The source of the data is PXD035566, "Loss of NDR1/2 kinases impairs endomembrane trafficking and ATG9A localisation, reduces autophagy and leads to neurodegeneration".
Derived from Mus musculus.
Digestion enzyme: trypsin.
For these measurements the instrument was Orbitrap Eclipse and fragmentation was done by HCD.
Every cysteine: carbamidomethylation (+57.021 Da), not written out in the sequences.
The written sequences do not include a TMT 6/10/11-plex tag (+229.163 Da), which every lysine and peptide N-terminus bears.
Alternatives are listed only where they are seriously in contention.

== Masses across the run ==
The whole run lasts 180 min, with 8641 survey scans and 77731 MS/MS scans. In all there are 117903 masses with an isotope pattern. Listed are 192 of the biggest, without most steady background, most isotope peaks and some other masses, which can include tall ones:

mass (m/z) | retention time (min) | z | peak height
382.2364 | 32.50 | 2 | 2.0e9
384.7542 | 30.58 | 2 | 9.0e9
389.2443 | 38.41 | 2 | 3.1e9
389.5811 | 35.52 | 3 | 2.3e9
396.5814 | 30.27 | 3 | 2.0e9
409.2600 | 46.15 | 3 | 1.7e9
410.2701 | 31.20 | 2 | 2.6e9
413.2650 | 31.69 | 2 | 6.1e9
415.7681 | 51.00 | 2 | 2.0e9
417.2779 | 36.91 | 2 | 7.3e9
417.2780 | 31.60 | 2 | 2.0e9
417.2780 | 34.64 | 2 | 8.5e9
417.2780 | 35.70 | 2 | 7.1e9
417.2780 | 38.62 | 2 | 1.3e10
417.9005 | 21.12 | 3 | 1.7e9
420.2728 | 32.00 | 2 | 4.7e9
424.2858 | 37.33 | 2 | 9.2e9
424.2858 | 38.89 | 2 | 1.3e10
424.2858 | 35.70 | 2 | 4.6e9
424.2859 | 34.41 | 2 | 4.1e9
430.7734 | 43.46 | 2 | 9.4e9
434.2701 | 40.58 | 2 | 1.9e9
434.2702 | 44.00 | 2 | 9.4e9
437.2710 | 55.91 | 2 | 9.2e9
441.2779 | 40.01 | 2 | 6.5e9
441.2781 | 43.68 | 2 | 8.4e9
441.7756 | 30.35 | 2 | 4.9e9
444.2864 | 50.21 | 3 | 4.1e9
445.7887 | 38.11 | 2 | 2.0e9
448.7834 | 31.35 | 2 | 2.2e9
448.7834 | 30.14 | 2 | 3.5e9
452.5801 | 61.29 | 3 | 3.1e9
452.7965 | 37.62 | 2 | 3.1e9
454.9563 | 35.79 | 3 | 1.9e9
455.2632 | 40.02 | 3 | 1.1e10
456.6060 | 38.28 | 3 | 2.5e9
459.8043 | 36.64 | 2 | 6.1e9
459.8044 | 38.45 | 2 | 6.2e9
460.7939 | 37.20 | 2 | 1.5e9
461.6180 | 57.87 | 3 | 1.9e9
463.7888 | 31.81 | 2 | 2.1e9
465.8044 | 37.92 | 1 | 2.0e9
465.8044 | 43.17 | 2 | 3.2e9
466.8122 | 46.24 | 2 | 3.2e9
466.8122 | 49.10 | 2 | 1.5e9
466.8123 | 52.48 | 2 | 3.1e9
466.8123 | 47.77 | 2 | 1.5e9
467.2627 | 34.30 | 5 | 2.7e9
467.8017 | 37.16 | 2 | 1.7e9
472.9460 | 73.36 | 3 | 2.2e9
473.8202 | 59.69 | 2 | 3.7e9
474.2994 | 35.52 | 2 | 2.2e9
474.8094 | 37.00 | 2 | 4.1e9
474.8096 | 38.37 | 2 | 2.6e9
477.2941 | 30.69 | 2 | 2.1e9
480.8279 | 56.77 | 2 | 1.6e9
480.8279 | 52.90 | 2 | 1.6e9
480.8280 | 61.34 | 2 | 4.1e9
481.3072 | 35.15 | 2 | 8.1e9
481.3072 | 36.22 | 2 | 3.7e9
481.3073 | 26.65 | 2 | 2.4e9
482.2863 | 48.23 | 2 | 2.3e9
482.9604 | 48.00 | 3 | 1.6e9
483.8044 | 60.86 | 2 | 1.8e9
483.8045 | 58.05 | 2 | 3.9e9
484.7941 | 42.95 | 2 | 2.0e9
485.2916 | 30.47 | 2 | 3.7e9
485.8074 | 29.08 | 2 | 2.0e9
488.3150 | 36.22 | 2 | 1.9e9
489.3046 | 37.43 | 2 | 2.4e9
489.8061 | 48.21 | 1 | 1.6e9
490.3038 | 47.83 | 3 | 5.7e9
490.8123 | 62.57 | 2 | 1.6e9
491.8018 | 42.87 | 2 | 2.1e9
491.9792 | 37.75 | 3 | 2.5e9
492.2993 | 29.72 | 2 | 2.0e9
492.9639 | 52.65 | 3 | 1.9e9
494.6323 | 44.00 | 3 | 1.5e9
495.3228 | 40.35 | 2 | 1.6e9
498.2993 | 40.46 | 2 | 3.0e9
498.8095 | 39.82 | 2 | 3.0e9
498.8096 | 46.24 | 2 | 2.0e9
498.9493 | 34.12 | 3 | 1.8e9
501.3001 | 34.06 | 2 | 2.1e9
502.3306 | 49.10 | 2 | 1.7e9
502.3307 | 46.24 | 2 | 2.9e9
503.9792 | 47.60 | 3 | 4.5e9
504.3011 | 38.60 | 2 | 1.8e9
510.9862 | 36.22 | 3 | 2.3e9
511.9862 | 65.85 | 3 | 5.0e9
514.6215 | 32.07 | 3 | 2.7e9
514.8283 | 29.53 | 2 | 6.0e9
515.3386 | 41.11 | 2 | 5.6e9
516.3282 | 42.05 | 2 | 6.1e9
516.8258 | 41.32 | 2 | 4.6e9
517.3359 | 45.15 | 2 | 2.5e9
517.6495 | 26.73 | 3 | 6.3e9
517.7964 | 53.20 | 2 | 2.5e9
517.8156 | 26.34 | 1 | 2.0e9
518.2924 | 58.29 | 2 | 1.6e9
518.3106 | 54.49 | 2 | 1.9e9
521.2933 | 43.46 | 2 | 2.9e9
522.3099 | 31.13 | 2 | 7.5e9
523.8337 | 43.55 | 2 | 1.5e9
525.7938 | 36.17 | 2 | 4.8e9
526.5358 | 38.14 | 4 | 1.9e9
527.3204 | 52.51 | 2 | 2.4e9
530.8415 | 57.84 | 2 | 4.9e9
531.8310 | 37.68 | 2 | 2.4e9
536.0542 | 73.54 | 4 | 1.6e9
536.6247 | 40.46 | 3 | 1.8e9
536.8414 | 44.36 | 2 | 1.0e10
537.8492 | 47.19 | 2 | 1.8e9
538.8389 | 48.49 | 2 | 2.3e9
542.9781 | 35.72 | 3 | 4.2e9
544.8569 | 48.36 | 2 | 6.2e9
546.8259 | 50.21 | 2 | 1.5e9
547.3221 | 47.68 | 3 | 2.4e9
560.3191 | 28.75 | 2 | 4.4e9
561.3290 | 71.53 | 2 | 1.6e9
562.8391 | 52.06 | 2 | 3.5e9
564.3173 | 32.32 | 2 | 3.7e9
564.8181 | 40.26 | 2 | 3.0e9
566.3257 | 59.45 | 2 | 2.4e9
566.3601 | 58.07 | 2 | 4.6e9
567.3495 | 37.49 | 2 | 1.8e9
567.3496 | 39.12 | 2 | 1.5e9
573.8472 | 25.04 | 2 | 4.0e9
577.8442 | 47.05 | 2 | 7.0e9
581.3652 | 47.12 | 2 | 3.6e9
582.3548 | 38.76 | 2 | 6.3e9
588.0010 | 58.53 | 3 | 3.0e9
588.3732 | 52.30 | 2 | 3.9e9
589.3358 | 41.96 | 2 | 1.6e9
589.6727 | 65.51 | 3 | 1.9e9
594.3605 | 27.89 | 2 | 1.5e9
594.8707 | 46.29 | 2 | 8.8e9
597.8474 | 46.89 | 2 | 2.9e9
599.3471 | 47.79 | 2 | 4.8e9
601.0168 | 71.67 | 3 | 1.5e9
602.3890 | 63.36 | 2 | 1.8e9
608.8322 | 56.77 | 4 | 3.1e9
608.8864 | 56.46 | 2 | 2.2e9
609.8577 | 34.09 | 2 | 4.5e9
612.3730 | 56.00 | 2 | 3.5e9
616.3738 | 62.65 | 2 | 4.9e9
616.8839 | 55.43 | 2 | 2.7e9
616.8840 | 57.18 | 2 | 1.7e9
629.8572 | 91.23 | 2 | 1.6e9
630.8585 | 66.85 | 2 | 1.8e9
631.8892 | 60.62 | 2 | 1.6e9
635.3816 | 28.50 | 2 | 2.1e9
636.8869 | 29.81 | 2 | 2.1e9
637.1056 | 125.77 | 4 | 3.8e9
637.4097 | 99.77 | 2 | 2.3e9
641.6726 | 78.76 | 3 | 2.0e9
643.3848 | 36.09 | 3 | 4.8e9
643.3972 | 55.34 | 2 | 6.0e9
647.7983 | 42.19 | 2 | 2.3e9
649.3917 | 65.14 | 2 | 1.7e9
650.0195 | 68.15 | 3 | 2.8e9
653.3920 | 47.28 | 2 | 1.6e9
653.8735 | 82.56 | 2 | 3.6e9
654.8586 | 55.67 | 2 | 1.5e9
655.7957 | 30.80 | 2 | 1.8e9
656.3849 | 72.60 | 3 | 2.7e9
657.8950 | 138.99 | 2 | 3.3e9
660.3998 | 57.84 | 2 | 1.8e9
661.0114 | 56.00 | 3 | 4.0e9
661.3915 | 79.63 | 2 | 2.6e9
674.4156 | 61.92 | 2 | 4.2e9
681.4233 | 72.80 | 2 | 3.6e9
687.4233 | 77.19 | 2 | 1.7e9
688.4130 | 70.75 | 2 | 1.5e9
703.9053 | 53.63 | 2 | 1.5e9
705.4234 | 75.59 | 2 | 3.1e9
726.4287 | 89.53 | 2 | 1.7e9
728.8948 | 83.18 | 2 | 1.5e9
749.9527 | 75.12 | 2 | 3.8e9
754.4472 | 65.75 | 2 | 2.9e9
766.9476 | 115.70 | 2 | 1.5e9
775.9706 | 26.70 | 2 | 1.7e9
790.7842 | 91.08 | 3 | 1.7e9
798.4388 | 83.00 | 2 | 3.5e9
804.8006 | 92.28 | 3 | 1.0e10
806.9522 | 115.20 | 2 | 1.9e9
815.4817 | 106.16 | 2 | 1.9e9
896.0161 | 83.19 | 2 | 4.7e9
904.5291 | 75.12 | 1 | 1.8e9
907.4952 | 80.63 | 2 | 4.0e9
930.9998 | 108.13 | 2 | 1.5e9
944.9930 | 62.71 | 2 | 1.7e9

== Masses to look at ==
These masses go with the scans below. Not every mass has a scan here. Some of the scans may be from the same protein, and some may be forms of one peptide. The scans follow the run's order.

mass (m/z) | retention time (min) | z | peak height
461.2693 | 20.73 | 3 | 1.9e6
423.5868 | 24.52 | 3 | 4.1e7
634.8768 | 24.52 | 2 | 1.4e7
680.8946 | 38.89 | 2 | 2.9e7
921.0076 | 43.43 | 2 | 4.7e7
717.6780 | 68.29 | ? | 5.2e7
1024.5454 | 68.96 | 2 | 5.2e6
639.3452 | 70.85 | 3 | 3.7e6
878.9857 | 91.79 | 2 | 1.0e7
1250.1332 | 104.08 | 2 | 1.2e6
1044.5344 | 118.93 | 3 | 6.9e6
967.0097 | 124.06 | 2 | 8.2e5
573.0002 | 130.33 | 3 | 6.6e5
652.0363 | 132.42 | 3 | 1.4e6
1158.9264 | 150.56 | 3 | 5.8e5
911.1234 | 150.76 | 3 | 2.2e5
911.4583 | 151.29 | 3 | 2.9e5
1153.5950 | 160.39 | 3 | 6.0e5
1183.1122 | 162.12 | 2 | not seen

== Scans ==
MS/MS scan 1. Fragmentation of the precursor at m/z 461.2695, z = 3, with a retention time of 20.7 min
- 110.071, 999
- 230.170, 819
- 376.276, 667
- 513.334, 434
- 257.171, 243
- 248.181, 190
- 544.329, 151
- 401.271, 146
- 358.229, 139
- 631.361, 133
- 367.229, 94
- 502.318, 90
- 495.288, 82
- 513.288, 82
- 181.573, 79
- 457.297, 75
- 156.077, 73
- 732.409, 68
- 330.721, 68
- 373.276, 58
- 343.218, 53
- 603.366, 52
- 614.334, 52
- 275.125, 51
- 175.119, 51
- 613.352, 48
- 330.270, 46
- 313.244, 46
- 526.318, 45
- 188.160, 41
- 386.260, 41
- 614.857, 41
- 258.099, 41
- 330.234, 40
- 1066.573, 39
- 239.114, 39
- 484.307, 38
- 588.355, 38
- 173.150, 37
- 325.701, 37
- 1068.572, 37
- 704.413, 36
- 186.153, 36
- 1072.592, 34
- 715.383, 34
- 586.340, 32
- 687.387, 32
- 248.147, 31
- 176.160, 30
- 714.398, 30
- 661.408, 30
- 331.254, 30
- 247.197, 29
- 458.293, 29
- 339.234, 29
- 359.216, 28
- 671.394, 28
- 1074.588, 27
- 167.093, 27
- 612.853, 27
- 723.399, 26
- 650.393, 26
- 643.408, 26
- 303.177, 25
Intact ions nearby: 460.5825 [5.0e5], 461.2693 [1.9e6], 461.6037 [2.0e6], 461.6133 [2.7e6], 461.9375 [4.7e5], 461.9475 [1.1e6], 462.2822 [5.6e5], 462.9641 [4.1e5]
Matched peaks: 110.07 (H immonium), 230.17 (cleaved tag), 239.11 (int HT), 257.17 (y2++), 330.23 (a1), 358.23 (b1), 376.28 (y1), 457.30 (b2), 513.33 (y2), 526.32 (b3-H2O), 544.33 (b3), 603.37 (a4), 613.35 (b4-H2O), 614.33 (b4-NH3), 631.36 (b4)
Assignment: QVSSHTHK - uncertain; QVSHSTHK - outside chance
Two adjacent residues could be the other way round.

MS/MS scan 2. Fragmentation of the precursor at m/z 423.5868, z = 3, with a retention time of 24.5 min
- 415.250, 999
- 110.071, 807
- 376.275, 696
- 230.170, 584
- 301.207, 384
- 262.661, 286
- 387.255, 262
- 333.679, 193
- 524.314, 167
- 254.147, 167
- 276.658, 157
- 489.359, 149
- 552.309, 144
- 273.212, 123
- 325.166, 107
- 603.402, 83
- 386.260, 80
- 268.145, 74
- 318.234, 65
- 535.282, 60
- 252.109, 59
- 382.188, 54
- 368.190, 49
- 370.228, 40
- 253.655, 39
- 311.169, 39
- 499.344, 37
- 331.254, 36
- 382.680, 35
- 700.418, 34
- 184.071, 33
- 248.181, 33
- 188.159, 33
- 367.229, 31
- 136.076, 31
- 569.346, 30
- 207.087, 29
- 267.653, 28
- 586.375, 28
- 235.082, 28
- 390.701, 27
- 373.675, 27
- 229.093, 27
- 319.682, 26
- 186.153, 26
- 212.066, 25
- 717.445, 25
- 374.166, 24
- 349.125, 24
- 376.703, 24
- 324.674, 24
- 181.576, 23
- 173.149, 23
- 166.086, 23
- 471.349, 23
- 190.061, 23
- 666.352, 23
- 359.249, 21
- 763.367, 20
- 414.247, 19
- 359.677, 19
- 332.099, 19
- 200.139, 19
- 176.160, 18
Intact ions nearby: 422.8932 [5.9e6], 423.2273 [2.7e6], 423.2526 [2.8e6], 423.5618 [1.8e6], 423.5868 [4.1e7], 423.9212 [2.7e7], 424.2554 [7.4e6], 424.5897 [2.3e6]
Matched peaks: 110.07 (H immonium), 229.09 (int NN), 230.17 (cleaved tag), 252.11 (int NH), 267.65 (b3-H2O++), 268.15 (b3-NH3++), 273.21 (a1), 276.66 (b3++), 301.21 (b1), 324.67 (b4-H2O++), 325.17 (b4-NH3++), 333.68 (b4++), 359.25 (y1-NH3), 376.28 (y1), 382.19 (b5-NH3++), 387.26 (a2), 390.70 (b5++), 415.25 (b2), 471.35 (y2-H2O), 489.36 (y2), 524.31 (a3), 535.28 (b3-NH3), 552.31 (b3), 586.38 (y3-NH3), 603.40 (y3), 666.35 (b4), 700.42 (y4-NH3), 717.45 (y4), 763.37 (b5-NH3)
Assignment: ANHNNIK - secure
From: Rho GTPase-activating protein 44 (Arhgap44, Q5SSM3)

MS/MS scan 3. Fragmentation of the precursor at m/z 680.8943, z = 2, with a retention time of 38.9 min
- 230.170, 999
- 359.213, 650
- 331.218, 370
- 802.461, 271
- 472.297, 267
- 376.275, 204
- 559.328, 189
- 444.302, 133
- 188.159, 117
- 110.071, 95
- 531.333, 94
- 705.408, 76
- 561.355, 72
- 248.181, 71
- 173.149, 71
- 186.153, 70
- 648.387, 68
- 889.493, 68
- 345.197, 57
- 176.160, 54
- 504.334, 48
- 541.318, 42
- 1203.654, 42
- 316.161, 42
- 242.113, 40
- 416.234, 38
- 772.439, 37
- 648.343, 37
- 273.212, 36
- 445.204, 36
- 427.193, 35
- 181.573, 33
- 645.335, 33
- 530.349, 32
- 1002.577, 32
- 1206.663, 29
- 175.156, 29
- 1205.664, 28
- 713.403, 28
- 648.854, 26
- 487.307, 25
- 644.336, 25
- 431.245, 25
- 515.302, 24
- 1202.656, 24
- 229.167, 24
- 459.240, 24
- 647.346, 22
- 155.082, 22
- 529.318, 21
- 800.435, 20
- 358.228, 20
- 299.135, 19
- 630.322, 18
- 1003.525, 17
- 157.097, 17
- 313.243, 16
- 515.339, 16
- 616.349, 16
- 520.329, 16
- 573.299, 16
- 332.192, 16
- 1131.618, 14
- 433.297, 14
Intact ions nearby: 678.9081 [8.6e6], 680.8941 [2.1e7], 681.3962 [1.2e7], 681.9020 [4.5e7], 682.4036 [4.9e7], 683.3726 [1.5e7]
Matched peaks: 155.08 (int PG), 230.17 (cleaved tag), 242.11 (int SPG), 299.14 (int PGSG), 331.22 (a1), 359.21 (b1), 376.28 (y1), 427.19 (int PGSGQ), 444.30 (a2), 472.30 (b2), 487.31 (y2-NH3), 504.33 (y2), 531.33 (a3), 541.32 (b3-H2O), 559.33 (b3), 561.36 (y3), 648.39 (y4), 705.41 (y5), 713.40 (b5), 772.44 (a6), 800.44 (b6), 802.46 (y6), 889.49 (y7), 1002.58 (y8)
Assignment: ELSPGSGQK - secure
From: Rho GTPase-activating protein 44 (Arhgap44, Q5SSM3)

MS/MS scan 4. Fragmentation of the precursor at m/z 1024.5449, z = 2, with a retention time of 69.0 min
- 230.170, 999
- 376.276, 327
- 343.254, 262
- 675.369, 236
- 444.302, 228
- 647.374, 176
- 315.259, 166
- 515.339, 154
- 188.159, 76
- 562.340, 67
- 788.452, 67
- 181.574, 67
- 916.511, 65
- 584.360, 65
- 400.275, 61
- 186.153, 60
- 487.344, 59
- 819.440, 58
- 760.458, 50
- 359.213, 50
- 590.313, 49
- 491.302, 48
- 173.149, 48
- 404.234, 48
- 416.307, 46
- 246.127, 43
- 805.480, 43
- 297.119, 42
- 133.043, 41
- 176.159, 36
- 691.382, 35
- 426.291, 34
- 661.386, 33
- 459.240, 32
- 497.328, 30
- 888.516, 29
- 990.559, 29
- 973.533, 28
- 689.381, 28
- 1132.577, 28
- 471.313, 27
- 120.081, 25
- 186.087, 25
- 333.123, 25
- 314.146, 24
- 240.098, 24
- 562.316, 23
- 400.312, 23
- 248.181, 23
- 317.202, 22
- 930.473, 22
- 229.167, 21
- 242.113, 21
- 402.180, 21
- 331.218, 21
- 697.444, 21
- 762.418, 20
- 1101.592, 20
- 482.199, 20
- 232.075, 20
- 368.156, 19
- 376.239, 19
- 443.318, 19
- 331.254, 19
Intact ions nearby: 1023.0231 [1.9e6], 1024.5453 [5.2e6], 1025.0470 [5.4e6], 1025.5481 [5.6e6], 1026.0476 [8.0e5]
Matched peaks: 133.04 (C(cam) immonium), 186.09 (int QG), 230.17 (cleaved tag), 232.08 (int AC), 314.15 (int QGQ), 315.26 (a1), 333.12 (int TAC), 343.25 (b1), 376.28 (y1), 402.18 (int CLQ), 416.31 (a2), 426.29 (b2-H2O), 444.30 (b2), 487.34 (a3), 491.30 (y2), 497.33 (b3-H2O), 515.34 (b3), 562.34 (y3), 647.37 (a4), 675.37 (b4), 691.38 (y4), 760.46 (a5), 762.42 (y5), 788.45 (b5), 819.44 (y6), 888.52 (a6), 916.51 (b6), 930.47 (y7-NH3), 973.53 (b7), 1101.59 (b8), 1132.58 (y9)
Assignment: LTACLQGQQGAEADK - secure
From: Rho GTPase-activating protein 44 (Arhgap44, Q5SSM3)

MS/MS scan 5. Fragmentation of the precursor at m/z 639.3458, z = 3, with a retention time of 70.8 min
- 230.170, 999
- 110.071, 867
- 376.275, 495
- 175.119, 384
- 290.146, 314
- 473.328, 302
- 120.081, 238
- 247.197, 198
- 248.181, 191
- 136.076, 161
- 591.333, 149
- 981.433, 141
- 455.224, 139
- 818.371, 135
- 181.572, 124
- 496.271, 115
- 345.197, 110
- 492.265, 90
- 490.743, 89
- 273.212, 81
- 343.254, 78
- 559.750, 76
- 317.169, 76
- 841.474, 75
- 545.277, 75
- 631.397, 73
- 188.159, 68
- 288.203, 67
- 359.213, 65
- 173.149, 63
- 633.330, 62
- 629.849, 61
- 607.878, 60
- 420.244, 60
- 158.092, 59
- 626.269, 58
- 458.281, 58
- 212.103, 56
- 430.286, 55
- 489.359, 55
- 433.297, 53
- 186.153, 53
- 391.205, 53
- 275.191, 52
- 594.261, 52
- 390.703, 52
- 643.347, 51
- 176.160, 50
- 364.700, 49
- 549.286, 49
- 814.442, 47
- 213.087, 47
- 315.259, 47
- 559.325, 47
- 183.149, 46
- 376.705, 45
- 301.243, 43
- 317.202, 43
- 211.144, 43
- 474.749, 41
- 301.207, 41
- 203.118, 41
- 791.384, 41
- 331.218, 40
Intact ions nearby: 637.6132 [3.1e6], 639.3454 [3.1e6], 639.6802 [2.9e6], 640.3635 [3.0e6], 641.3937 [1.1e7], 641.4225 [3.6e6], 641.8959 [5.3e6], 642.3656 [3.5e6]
Matched peaks: 110.07 (H immonium), 120.08 (F immonium), 230.17 (cleaved tag), 317.20 (a1), 345.20 (b1), 364.70 (b4++), 376.28 (y1), 433.30 (y2), 492.27 (b2), 591.33 (b3), 841.47 (b5)
Assignment: DFVHLGASPDTNGK - secure
From: Interferon regulatory factor 3 (Irf3, P70671)

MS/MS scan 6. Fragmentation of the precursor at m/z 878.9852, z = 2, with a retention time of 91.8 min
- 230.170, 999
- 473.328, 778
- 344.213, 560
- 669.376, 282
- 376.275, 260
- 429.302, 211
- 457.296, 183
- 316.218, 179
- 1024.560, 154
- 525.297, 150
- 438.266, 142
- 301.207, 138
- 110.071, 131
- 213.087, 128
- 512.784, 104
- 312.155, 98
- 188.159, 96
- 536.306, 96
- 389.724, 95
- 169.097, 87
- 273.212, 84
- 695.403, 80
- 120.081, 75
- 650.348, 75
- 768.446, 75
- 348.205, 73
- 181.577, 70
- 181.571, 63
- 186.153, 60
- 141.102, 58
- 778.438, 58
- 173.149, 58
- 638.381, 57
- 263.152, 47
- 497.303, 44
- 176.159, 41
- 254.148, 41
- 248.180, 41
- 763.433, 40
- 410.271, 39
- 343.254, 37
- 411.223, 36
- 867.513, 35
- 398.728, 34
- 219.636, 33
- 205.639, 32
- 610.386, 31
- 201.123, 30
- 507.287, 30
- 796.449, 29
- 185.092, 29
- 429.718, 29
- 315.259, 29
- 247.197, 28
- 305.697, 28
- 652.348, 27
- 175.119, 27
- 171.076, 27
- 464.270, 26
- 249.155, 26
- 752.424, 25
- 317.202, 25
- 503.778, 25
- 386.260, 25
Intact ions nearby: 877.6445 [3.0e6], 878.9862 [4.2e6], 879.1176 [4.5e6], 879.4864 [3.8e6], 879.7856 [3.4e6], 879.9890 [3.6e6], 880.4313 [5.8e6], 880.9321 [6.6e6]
Matched peaks: 230.17 (cleaved tag), 312.16 (int PDV), 316.22 (a1), 344.21 (b1), 376.28 (y1), 411.22 (int PDVV), 429.30 (a2), 457.30 (b2), 473.33 (y2), 652.35 (b4-NH3), 669.38 (b4), 768.45 (b5), 867.51 (b6)
Assignment: NLPDVVMNGDPK - secure
From: Cysteine desulfurase (Nfs1, Q9Z1J3)
Probable second peptide in the scan: AHSLGTLDPAFTSTEDLNCK, charge 3, m/z 879.12; its peaks: 438.27 (b2), 525.30 (b3), 536.31 (y2), 638.38 (b4), 650.35 (y3), 695.40 (b5), 763.43 (y4), 796.45 (b6), 1024.56 (b8)

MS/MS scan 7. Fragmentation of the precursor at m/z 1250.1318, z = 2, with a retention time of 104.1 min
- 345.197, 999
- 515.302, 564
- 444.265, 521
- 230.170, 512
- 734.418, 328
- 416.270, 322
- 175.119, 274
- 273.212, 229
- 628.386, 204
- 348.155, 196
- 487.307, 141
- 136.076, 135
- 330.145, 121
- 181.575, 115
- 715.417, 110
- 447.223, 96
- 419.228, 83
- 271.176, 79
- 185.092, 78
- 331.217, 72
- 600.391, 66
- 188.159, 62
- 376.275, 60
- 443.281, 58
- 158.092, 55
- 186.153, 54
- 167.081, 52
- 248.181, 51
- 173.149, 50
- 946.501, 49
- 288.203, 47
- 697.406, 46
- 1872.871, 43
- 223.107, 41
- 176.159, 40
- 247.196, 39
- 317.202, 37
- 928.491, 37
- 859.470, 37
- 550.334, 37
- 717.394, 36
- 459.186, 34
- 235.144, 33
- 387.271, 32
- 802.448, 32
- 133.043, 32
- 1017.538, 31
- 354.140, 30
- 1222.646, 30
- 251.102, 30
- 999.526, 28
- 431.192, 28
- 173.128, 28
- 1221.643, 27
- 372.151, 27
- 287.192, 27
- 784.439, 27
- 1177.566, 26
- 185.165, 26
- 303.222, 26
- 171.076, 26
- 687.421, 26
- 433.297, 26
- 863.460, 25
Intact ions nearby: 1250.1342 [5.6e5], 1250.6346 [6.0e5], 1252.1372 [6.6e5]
Matched peaks: 133.04 (C(cam) immonium), 136.08 (Y immonium), 158.09 (y1-NH3), 167.08 (int PS-H2O), 175.12 (y1), 185.09 (int PS), 223.11 (int SY-CO), 230.17 (cleaved tag), 251.10 (int SY), 271.18 (y2-NH3), 288.20 (y2), 317.20 (a1), 330.15 (int PSY-H2O), 345.20 (b1), 348.16 (int PSY), 387.27 (y3), 416.27 (a2), 444.27 (b2), 447.22 (int PSYV), 487.31 (a3), 515.30 (b3), 550.33 (y4), 600.39 (a4), 628.39 (b4), 687.42 (a5), 697.41 (b5-H2O), 715.42 (b5), 717.39 (y6-NH3), 734.42 (y6), 784.44 (b6-H2O), 802.45 (b6), 859.47 (b7), 863.46 (y7), 928.49 (b8-H2O), 946.50 (b8), 999.53 (b9-H2O), 1017.54 (b9), 1177.57 (b10), 1221.64 (y11), 1222.65 (y11 isotope)
Assignment: DVALSSGSACTSASLEPSYVLR - secure
From: Cysteine desulfurase (Nfs1, Q9Z1J3)

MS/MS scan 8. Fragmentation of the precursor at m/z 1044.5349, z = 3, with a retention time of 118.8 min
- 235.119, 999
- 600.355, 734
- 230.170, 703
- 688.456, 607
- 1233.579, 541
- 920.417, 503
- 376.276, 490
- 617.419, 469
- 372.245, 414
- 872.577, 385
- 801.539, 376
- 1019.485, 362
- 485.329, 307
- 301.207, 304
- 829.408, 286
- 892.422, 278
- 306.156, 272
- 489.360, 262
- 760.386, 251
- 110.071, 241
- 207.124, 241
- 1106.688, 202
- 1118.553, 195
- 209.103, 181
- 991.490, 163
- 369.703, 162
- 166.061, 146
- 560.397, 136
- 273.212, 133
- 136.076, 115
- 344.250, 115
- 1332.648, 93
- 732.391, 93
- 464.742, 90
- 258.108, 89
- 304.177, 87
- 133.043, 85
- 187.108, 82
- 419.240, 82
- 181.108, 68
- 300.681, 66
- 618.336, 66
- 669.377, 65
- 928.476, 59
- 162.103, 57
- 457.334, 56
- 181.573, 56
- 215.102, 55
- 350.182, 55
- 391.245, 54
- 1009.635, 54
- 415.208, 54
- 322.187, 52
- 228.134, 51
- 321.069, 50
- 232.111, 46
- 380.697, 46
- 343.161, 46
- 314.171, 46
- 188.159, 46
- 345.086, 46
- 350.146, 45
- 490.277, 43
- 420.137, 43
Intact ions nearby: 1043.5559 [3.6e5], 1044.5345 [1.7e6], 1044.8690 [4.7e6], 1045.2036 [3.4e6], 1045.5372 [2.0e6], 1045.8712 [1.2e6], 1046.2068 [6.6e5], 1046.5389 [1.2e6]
Matched peaks: 110.07 (H immonium), 133.04 (C(cam) immonium), 136.08 (Y immonium), 181.11 (int HA-CO), 187.11 (int VD-CO), 207.12 (int PH-CO), 209.10 (int HA), 215.10 (int VD), 228.13 (int VQ), 230.17 (cleaved tag), 235.12 (int PH), 258.11 (int QE), 273.21 (a1), 301.21 (b1), 306.16 (int PHA), 314.17 (int VVD), 321.07 (int CC), 322.19 (int HAI), 343.16 (int DVQ), 344.25 (a2), 350.15 (int DPH), 372.25 (b2), 376.28 (y1), 419.24 (int PHAI), 420.14 (int CCV), 457.33 (a3), 485.33 (b3), 489.36 (y2), 490.28 (int PHAIA), 560.40 (y3), 600.36 (b4), 617.42 (y4), 688.46 (y5), 732.39 (a5), 760.39 (b5), 801.54 (y6), 872.58 (y7), 892.42 (a6), 920.42 (b6), 991.49 (a7), 1009.64 (y8), 1019.49 (b7), 1106.69 (y9), 1118.55 (b8), 1233.58 (b9), 1332.65 (b10)
Assignment: AALDCCVVDVQEYSADPHAIAGALK - secure
From: Rho GTPase-activating protein 44 (Arhgap44, Q5SSM3)

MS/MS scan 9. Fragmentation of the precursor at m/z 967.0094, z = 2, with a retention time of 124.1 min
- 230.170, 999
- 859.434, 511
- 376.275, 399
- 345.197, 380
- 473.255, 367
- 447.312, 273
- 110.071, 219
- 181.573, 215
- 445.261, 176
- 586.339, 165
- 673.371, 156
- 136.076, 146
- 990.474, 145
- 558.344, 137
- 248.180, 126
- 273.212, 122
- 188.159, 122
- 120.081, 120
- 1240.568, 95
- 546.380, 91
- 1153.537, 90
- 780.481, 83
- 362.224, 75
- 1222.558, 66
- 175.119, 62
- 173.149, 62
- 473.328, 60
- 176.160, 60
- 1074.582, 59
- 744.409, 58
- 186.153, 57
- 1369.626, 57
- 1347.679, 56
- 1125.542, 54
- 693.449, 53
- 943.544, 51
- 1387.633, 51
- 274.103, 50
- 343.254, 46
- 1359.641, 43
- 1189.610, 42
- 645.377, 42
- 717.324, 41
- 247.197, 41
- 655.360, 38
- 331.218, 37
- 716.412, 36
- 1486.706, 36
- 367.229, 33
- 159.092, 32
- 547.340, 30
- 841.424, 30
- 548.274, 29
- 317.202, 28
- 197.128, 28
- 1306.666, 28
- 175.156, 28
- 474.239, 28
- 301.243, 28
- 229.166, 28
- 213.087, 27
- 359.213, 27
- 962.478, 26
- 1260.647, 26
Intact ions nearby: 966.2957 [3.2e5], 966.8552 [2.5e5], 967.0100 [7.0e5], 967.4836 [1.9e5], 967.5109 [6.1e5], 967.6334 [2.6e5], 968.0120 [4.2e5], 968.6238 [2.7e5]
Matched peaks: 120.08 (F immonium), 136.08 (Y immonium), 230.17 (cleaved tag), 274.10 (int SAD), 317.20 (a1), 345.20 (b1), 376.28 (y1), 445.26 (a2), 447.31 (y2), 473.26 (b2), 546.38 (y3), 558.34 (a3), 586.34 (b3), 645.38 (a4), 655.36 (b4-H2O), 673.37 (b4), 693.45 (y4), 716.41 (a5), 744.41 (b5), 780.48 (y5), 841.42 (b6-H2O), 859.43 (b6), 943.54 (y6), 962.48 (a7), 990.47 (b7), 1074.58 (y7), 1125.54 (a8), 1153.54 (b8), 1189.61 (y8), 1222.56 (b9-H2O), 1240.57 (b9), 1260.65 (y9), 1347.68 (y10), 1359.64 (a10), 1369.63 (b10-H2O), 1387.63 (b10), 1486.71 (b11)
Assignment: DQLSADMYSFVAK - secure
From: Rho GTPase-activating protein 44 (Arhgap44, Q5SSM3)

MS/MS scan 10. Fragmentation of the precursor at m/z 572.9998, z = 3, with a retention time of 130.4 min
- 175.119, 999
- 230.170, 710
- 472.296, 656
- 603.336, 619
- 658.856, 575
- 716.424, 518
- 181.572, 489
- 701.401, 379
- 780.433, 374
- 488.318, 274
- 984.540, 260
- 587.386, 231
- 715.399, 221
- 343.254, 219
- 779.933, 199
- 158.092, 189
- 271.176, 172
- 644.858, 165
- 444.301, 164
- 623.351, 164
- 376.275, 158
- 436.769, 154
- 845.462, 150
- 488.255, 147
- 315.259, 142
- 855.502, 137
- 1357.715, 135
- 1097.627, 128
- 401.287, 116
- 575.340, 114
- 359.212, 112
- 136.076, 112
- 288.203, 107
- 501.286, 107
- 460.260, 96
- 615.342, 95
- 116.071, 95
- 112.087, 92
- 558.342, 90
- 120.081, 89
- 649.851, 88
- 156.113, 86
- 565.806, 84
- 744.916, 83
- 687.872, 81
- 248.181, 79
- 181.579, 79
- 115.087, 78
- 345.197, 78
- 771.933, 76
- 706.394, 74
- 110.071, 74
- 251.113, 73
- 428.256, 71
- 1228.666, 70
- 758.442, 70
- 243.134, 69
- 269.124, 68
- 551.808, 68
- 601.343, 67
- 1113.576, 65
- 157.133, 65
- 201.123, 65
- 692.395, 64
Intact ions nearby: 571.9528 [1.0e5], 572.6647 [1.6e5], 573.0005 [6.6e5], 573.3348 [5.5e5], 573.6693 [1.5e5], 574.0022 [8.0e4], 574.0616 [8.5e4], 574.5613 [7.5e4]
Matched peaks: 112.09 (R-NH3 immonium), 158.09 (y1-NH3), 175.12 (y1), 201.12 (int SL), 230.17 (cleaved tag), 243.13 (int LE), 271.18 (y2-NH3), 288.20 (y2), 315.26 (a1), 343.25 (b1), 401.29 (y3), 428.26 (y7-NH3++), 436.77 (y7++), 444.30 (a2), 472.30 (b2), 488.32 (y4), 501.29 (b6++), 565.81 (b7++), 575.34 (a3), 587.39 (y5), 603.34 (b3), 615.34 (b8++), 623.35 (y10++), 649.85 (b9-H2O++), 658.86 (b9++), 687.87 (y11++), 706.39 (b10-H2O++), 715.40 (b10++), 716.42 (b4), 771.93 (b11++), 845.46 (b5), 855.50 (y7-NH3), 984.54 (b6-NH3), 1097.63 (y9-NH3), 1113.58 (b7-NH3), 1228.67 (y10-NH3), 1357.72 (y11-NH3)
Assignment: IEMLEREVSLLR - secure
From: Tenascin-R (Tnr, Q8BYI9)

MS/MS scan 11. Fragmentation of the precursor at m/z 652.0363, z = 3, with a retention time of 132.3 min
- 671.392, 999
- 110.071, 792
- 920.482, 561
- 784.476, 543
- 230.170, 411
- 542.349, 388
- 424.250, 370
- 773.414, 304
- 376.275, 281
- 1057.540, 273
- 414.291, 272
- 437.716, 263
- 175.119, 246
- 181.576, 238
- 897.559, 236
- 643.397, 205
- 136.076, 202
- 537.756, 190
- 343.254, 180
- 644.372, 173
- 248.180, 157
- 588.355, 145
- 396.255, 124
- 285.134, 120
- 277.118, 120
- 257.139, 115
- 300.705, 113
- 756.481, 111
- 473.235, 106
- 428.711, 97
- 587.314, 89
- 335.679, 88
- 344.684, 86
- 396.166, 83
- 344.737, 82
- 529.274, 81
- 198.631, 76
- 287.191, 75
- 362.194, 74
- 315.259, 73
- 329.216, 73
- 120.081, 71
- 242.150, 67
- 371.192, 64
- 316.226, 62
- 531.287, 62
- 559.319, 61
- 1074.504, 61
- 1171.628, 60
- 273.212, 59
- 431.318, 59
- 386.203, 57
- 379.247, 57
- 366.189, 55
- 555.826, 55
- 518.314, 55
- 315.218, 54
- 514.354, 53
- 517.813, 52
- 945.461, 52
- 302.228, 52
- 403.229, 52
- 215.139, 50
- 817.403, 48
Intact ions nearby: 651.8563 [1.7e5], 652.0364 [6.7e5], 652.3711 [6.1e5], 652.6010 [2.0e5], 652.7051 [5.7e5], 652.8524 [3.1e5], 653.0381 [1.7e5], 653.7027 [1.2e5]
Matched peaks: 110.07 (H immonium), 120.08 (F immonium), 175.12 (y1), 230.17 (cleaved tag), 242.15 (int LQ), 257.14 (y4-H2O++), 277.12 (int FE), 285.13 (int HF), 315.26 (a1), 343.25 (b1), 371.19 (int QEL), 386.20 (y3-NH3), 403.23 (y3), 414.29 (b2), 514.35 (a3), 517.81 (b7++), 518.31 (b7++ isotope), 529.27 (y8++), 531.29 (y4), 542.35 (b3), 643.40 (a4), 644.37 (y5), 671.39 (b4), 756.48 (a5), 773.41 (y6), 784.48 (b5), 897.56 (b6), 920.48 (y7), 1057.54 (y8)
Assignment: LAQELIHFELQVER - secure
From: Rho GTPase-activating protein 44 (Arhgap44, Q5SSM3)

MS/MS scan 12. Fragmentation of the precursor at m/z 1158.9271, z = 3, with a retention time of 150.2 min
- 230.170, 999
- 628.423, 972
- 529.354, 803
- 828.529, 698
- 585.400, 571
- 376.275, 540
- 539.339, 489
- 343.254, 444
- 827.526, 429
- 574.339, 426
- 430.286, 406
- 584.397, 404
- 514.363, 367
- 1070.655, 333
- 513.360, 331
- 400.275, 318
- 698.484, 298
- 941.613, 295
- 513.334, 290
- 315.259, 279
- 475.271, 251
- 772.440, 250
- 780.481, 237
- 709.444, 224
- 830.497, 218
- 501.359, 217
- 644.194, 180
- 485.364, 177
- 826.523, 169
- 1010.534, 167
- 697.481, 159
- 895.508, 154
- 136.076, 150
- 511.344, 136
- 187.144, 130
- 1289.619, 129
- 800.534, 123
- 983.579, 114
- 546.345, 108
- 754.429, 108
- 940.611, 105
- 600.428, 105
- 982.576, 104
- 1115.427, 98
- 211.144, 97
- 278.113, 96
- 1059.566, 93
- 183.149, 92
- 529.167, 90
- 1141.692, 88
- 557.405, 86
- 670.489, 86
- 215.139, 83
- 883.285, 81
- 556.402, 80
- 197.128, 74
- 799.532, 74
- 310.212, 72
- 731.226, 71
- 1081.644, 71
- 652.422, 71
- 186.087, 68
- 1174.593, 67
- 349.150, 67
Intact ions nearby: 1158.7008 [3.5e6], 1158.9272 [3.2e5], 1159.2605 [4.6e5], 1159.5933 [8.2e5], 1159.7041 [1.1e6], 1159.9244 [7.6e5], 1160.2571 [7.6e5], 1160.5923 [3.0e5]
Matched peaks: 136.08 (Y immonium), 230.17 (cleaved tag), 376.28 (y1), 475.27 (b3), 513.33 (y2), 546.35 (a4), 574.34 (b4), 754.43 (b6-H2O), 772.44 (b6), 982.58 (b8), 983.58 (b8 isotope), 1081.64 (b9)
Assignment: SGTVPTPLVVGLGAACELAQQEM(+15.99)EYDHK - probable
From: Cysteine desulfurase (Nfs1, Q9Z1J3)

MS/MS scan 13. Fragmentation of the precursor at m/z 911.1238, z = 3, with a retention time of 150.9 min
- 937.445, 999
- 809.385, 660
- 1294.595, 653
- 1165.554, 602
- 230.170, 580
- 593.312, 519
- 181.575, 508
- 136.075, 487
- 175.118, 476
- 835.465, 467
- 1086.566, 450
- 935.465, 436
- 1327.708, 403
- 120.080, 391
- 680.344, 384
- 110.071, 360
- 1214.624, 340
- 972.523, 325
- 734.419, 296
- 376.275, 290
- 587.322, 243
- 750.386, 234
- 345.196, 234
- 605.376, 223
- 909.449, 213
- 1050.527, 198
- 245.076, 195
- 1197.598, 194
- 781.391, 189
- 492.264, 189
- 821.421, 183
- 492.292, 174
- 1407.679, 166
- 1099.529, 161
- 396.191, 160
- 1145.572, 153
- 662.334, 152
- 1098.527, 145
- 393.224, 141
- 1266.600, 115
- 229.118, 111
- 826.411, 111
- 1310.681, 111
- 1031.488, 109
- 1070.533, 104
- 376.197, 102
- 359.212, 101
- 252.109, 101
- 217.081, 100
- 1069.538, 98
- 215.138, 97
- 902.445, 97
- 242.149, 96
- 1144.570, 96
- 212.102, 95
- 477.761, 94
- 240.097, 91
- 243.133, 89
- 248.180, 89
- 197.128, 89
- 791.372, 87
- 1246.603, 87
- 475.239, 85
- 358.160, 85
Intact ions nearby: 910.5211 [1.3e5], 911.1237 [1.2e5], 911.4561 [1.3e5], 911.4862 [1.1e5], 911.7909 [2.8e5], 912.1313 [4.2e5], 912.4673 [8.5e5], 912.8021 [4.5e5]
Matched peaks: 110.07 (H immonium), 120.08 (F immonium), 136.08 (Y immonium), 175.12 (y1), 230.17 (cleaved tag), 359.21 (b1), 475.24 (y3), 587.32 (b3), 750.39 (b4), 821.42 (b5), 902.45 (y7), 935.47 (b6), 1031.49 (y8), 1070.53 (a7), 1098.53 (b7), 1099.53 (b7 isotope), 1144.57 (y9)
Assignment: EIDYANYFQTLIEVQAEYHR - secure
From: Rho GTPase-activating protein 44 (Arhgap44, Q5SSM3)

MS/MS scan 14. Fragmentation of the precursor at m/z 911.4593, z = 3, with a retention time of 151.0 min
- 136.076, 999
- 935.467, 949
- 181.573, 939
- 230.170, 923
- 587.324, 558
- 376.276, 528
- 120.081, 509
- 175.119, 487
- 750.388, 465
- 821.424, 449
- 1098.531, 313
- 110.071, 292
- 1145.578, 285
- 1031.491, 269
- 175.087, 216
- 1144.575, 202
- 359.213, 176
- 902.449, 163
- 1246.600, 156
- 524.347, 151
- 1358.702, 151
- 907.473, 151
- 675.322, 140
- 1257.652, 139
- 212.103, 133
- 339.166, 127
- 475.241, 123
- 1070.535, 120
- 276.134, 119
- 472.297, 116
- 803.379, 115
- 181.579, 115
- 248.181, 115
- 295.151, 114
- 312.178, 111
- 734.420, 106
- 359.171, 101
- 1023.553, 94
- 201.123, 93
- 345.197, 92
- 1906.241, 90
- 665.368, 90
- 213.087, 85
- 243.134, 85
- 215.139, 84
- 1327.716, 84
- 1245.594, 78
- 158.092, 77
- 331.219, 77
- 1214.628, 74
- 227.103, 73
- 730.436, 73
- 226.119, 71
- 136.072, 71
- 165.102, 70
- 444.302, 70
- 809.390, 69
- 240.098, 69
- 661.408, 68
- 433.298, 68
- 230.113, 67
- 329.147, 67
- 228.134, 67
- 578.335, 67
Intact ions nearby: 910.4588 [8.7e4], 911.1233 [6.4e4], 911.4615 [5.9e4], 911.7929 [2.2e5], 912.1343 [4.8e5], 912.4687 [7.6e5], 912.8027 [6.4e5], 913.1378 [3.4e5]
Matched peaks: 110.07 (H immonium), 120.08 (F immonium), 136.08 (Y immonium), 158.09 (y1-NH3), 175.12 (y1), 212.10 (int QT-H2O), 215.14 (int TL), 228.13 (int VQ), 230.11 (int QT), 230.17 (cleaved tag), 243.13 (int IE), 276.13 (int FQ), 295.15 (y2-NH3), 312.18 (y2), 329.15 (int QAE), 331.22 (a1), 359.21 (b1), 444.30 (a2), 472.30 (b2), 475.24 (y3), 587.32 (b3), 675.32 (y5), 750.39 (b4), 803.38 (y6), 821.42 (b5), 902.45 (y7), 907.47 (a6), 935.47 (b6), 1031.49 (y8), 1070.54 (a7), 1098.53 (b7), 1144.58 (y9), 1145.58 (y9 isotope), 1245.59 (b8), 1246.60 (b8 isotope), 1257.65 (y10), 1358.70 (y11)
Assignment: EIDYANYFQTLIEVQAEYHR as its M+1 isotope - secure
From: Rho GTPase-activating protein 44 (Arhgap44, Q5SSM3)

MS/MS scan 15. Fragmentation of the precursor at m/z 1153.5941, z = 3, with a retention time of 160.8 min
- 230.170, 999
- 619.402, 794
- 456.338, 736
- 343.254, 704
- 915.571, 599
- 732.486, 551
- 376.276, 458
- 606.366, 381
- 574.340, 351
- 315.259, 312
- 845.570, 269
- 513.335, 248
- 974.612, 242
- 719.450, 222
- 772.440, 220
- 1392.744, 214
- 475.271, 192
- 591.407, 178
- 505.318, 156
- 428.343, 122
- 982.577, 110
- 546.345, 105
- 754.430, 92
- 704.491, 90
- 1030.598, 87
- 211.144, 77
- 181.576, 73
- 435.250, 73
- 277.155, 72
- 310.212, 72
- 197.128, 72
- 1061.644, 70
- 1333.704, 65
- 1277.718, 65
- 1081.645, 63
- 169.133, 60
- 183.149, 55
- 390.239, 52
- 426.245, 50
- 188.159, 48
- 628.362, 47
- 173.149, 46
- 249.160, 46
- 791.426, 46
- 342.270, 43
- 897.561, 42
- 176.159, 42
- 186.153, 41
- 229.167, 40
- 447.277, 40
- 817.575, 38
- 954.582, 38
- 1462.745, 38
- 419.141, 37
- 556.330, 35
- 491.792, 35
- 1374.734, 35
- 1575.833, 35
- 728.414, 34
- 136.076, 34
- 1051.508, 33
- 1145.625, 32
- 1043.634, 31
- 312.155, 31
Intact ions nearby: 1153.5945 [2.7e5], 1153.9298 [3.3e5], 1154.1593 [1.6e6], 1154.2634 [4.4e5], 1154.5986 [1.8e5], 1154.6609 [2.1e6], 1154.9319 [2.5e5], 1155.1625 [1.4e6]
Relative to scan 12, this peptide measures about 16.00 Da lighter. The peaks in common include scan 12's b3, b4, b6, b8, b9, y1 and y2.
Matched peaks: 136.08 (Y immonium), 230.17 (cleaved tag), 376.28 (y1), 447.28 (a3), 475.27 (b3), 513.34 (y2), 546.35 (a4), 556.33 (b4-H2O), 574.34 (b4), 628.36 (y3), 754.43 (b6-H2O), 772.44 (b6), 791.43 (y4), 954.58 (a8), 982.58 (b8), 1051.51 (y6), 1081.65 (b9)
Assignment: SGTVPTPLVVGLGAACELAQQEMEYDHK - probable
From: Cysteine desulfurase (Nfs1, Q9Z1J3)
Probable second peptide in the scan: LLYLLESTDDPVITEK, charge 2, m/z 1154.16; its peaks: 456.34 (b2), 505.32 (y2), 606.37 (y3), 619.40 (b3), 719.45 (y4), 732.49 (b4), 845.57 (b5), 915.57 (y6), 974.61 (b6), 1030.60 (y7), 1061.64 (b7), 1145.63 (y8), 1277.72 (b9), 1333.70 (y10), 1392.74 (b10), 1462.75 (y11), 1575.83 (y12)

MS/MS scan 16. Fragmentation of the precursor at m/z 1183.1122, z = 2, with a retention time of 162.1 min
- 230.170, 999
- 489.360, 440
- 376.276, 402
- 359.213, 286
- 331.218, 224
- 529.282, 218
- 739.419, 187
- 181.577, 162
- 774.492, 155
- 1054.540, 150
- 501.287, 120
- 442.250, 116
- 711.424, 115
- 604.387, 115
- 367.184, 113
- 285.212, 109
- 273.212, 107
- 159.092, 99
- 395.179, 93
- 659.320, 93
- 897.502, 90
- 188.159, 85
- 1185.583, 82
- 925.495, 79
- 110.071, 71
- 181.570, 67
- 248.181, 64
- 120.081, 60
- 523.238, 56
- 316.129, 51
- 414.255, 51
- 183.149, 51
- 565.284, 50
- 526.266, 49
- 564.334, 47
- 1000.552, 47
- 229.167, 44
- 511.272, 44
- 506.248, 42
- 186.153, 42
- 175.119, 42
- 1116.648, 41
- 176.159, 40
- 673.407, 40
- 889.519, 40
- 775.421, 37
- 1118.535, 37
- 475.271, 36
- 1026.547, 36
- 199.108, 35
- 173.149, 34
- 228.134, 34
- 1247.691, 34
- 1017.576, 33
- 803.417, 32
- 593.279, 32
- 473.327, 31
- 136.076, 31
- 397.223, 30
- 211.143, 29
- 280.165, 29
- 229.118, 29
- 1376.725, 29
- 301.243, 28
Matched peaks: 159.09 (W immonium), 230.17 (cleaved tag), 331.22 (a1), 359.21 (b1), 376.28 (y1), 397.22 (int PLW), 442.25 (b2-CH4SO), 489.36 (y2), 506.25 (b2), 526.27 (int PLWE), 529.28 (b3-CH4SO), 565.28 (a3), 593.28 (b3), 604.39 (y3), 739.42 (b5-CH4SO), 774.49 (y5), 775.42 (a5), 803.42 (b5), 889.52 (y6), 925.50 (b6-CH4SO), 1000.55 (y7-NH3), 1017.58 (y7), 1054.54 (b7-CH4SO), 1116.65 (y8), 1118.54 (b7), 1185.58 (b8-CH4SO), 1247.69 (y9), 1376.73 (y10)
Assignment: EM(+15.99)SPLWEMVQDGIDLK - secure
From: Cysteine desulfurase (Nfs1, Q9Z1J3)

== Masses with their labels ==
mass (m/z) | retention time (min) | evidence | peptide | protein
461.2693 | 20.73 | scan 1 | QVSSHTHK (uncertain) | -
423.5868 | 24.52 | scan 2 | ANHNNIK | Arhgap44
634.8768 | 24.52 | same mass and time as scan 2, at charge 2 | ANHNNIK | Arhgap44
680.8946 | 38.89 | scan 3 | ELSPGSGQK | Arhgap44
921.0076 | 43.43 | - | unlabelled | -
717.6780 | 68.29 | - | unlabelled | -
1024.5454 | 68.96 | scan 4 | LTACLQGQQGAEADK | Arhgap44
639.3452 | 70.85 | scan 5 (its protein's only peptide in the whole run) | DFVHLGASPDTNGK | Irf3 (rests on one peptide)
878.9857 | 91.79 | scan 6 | NLPDVVMNGDPK | Nfs1
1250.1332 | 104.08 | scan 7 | DVALSSGSACTSASLEPSYVLR | Nfs1
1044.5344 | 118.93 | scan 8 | AALDCCVVDVQEYSADPHAIAGALK | Arhgap44
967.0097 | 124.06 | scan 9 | DQLSADMYSFVAK | Arhgap44
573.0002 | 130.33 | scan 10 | IEMLEREVSLLR | Tnr
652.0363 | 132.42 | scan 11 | LAQELIHFELQVER | Arhgap44
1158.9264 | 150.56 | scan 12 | SGTVPTPLVVGLGAACELAQQEM(+15.99)EYDHK | Nfs1
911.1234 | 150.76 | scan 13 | EIDYANYFQTLIEVQAEYHR | Arhgap44
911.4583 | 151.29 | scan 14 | EIDYANYFQTLIEVQAEYHR as its M+1 isotope | Arhgap44
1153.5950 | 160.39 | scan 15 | SGTVPTPLVVGLGAACELAQQEMEYDHK | Nfs1
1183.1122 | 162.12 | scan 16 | EM(+15.99)SPLWEMVQDGIDLK | Nfs1

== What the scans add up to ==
- Scans 2, 3, 4, 8, 9, 11, 13 and 14: 7 peptides of Rho GTPase-activating protein 44 (Arhgap44, Q5SSM3). These scans cover residues 50-64, 105-118, 195-227, 304-328, 373-379 and 596-604 of its 814 residues.
- Scans 6, 7, 12, 15 and 16: 4 peptides of Cysteine desulfurase (Nfs1, Q9Z1J3). These scans cover residues 295-322, 338-349, 374-395 and 437-452 of its 459 residues.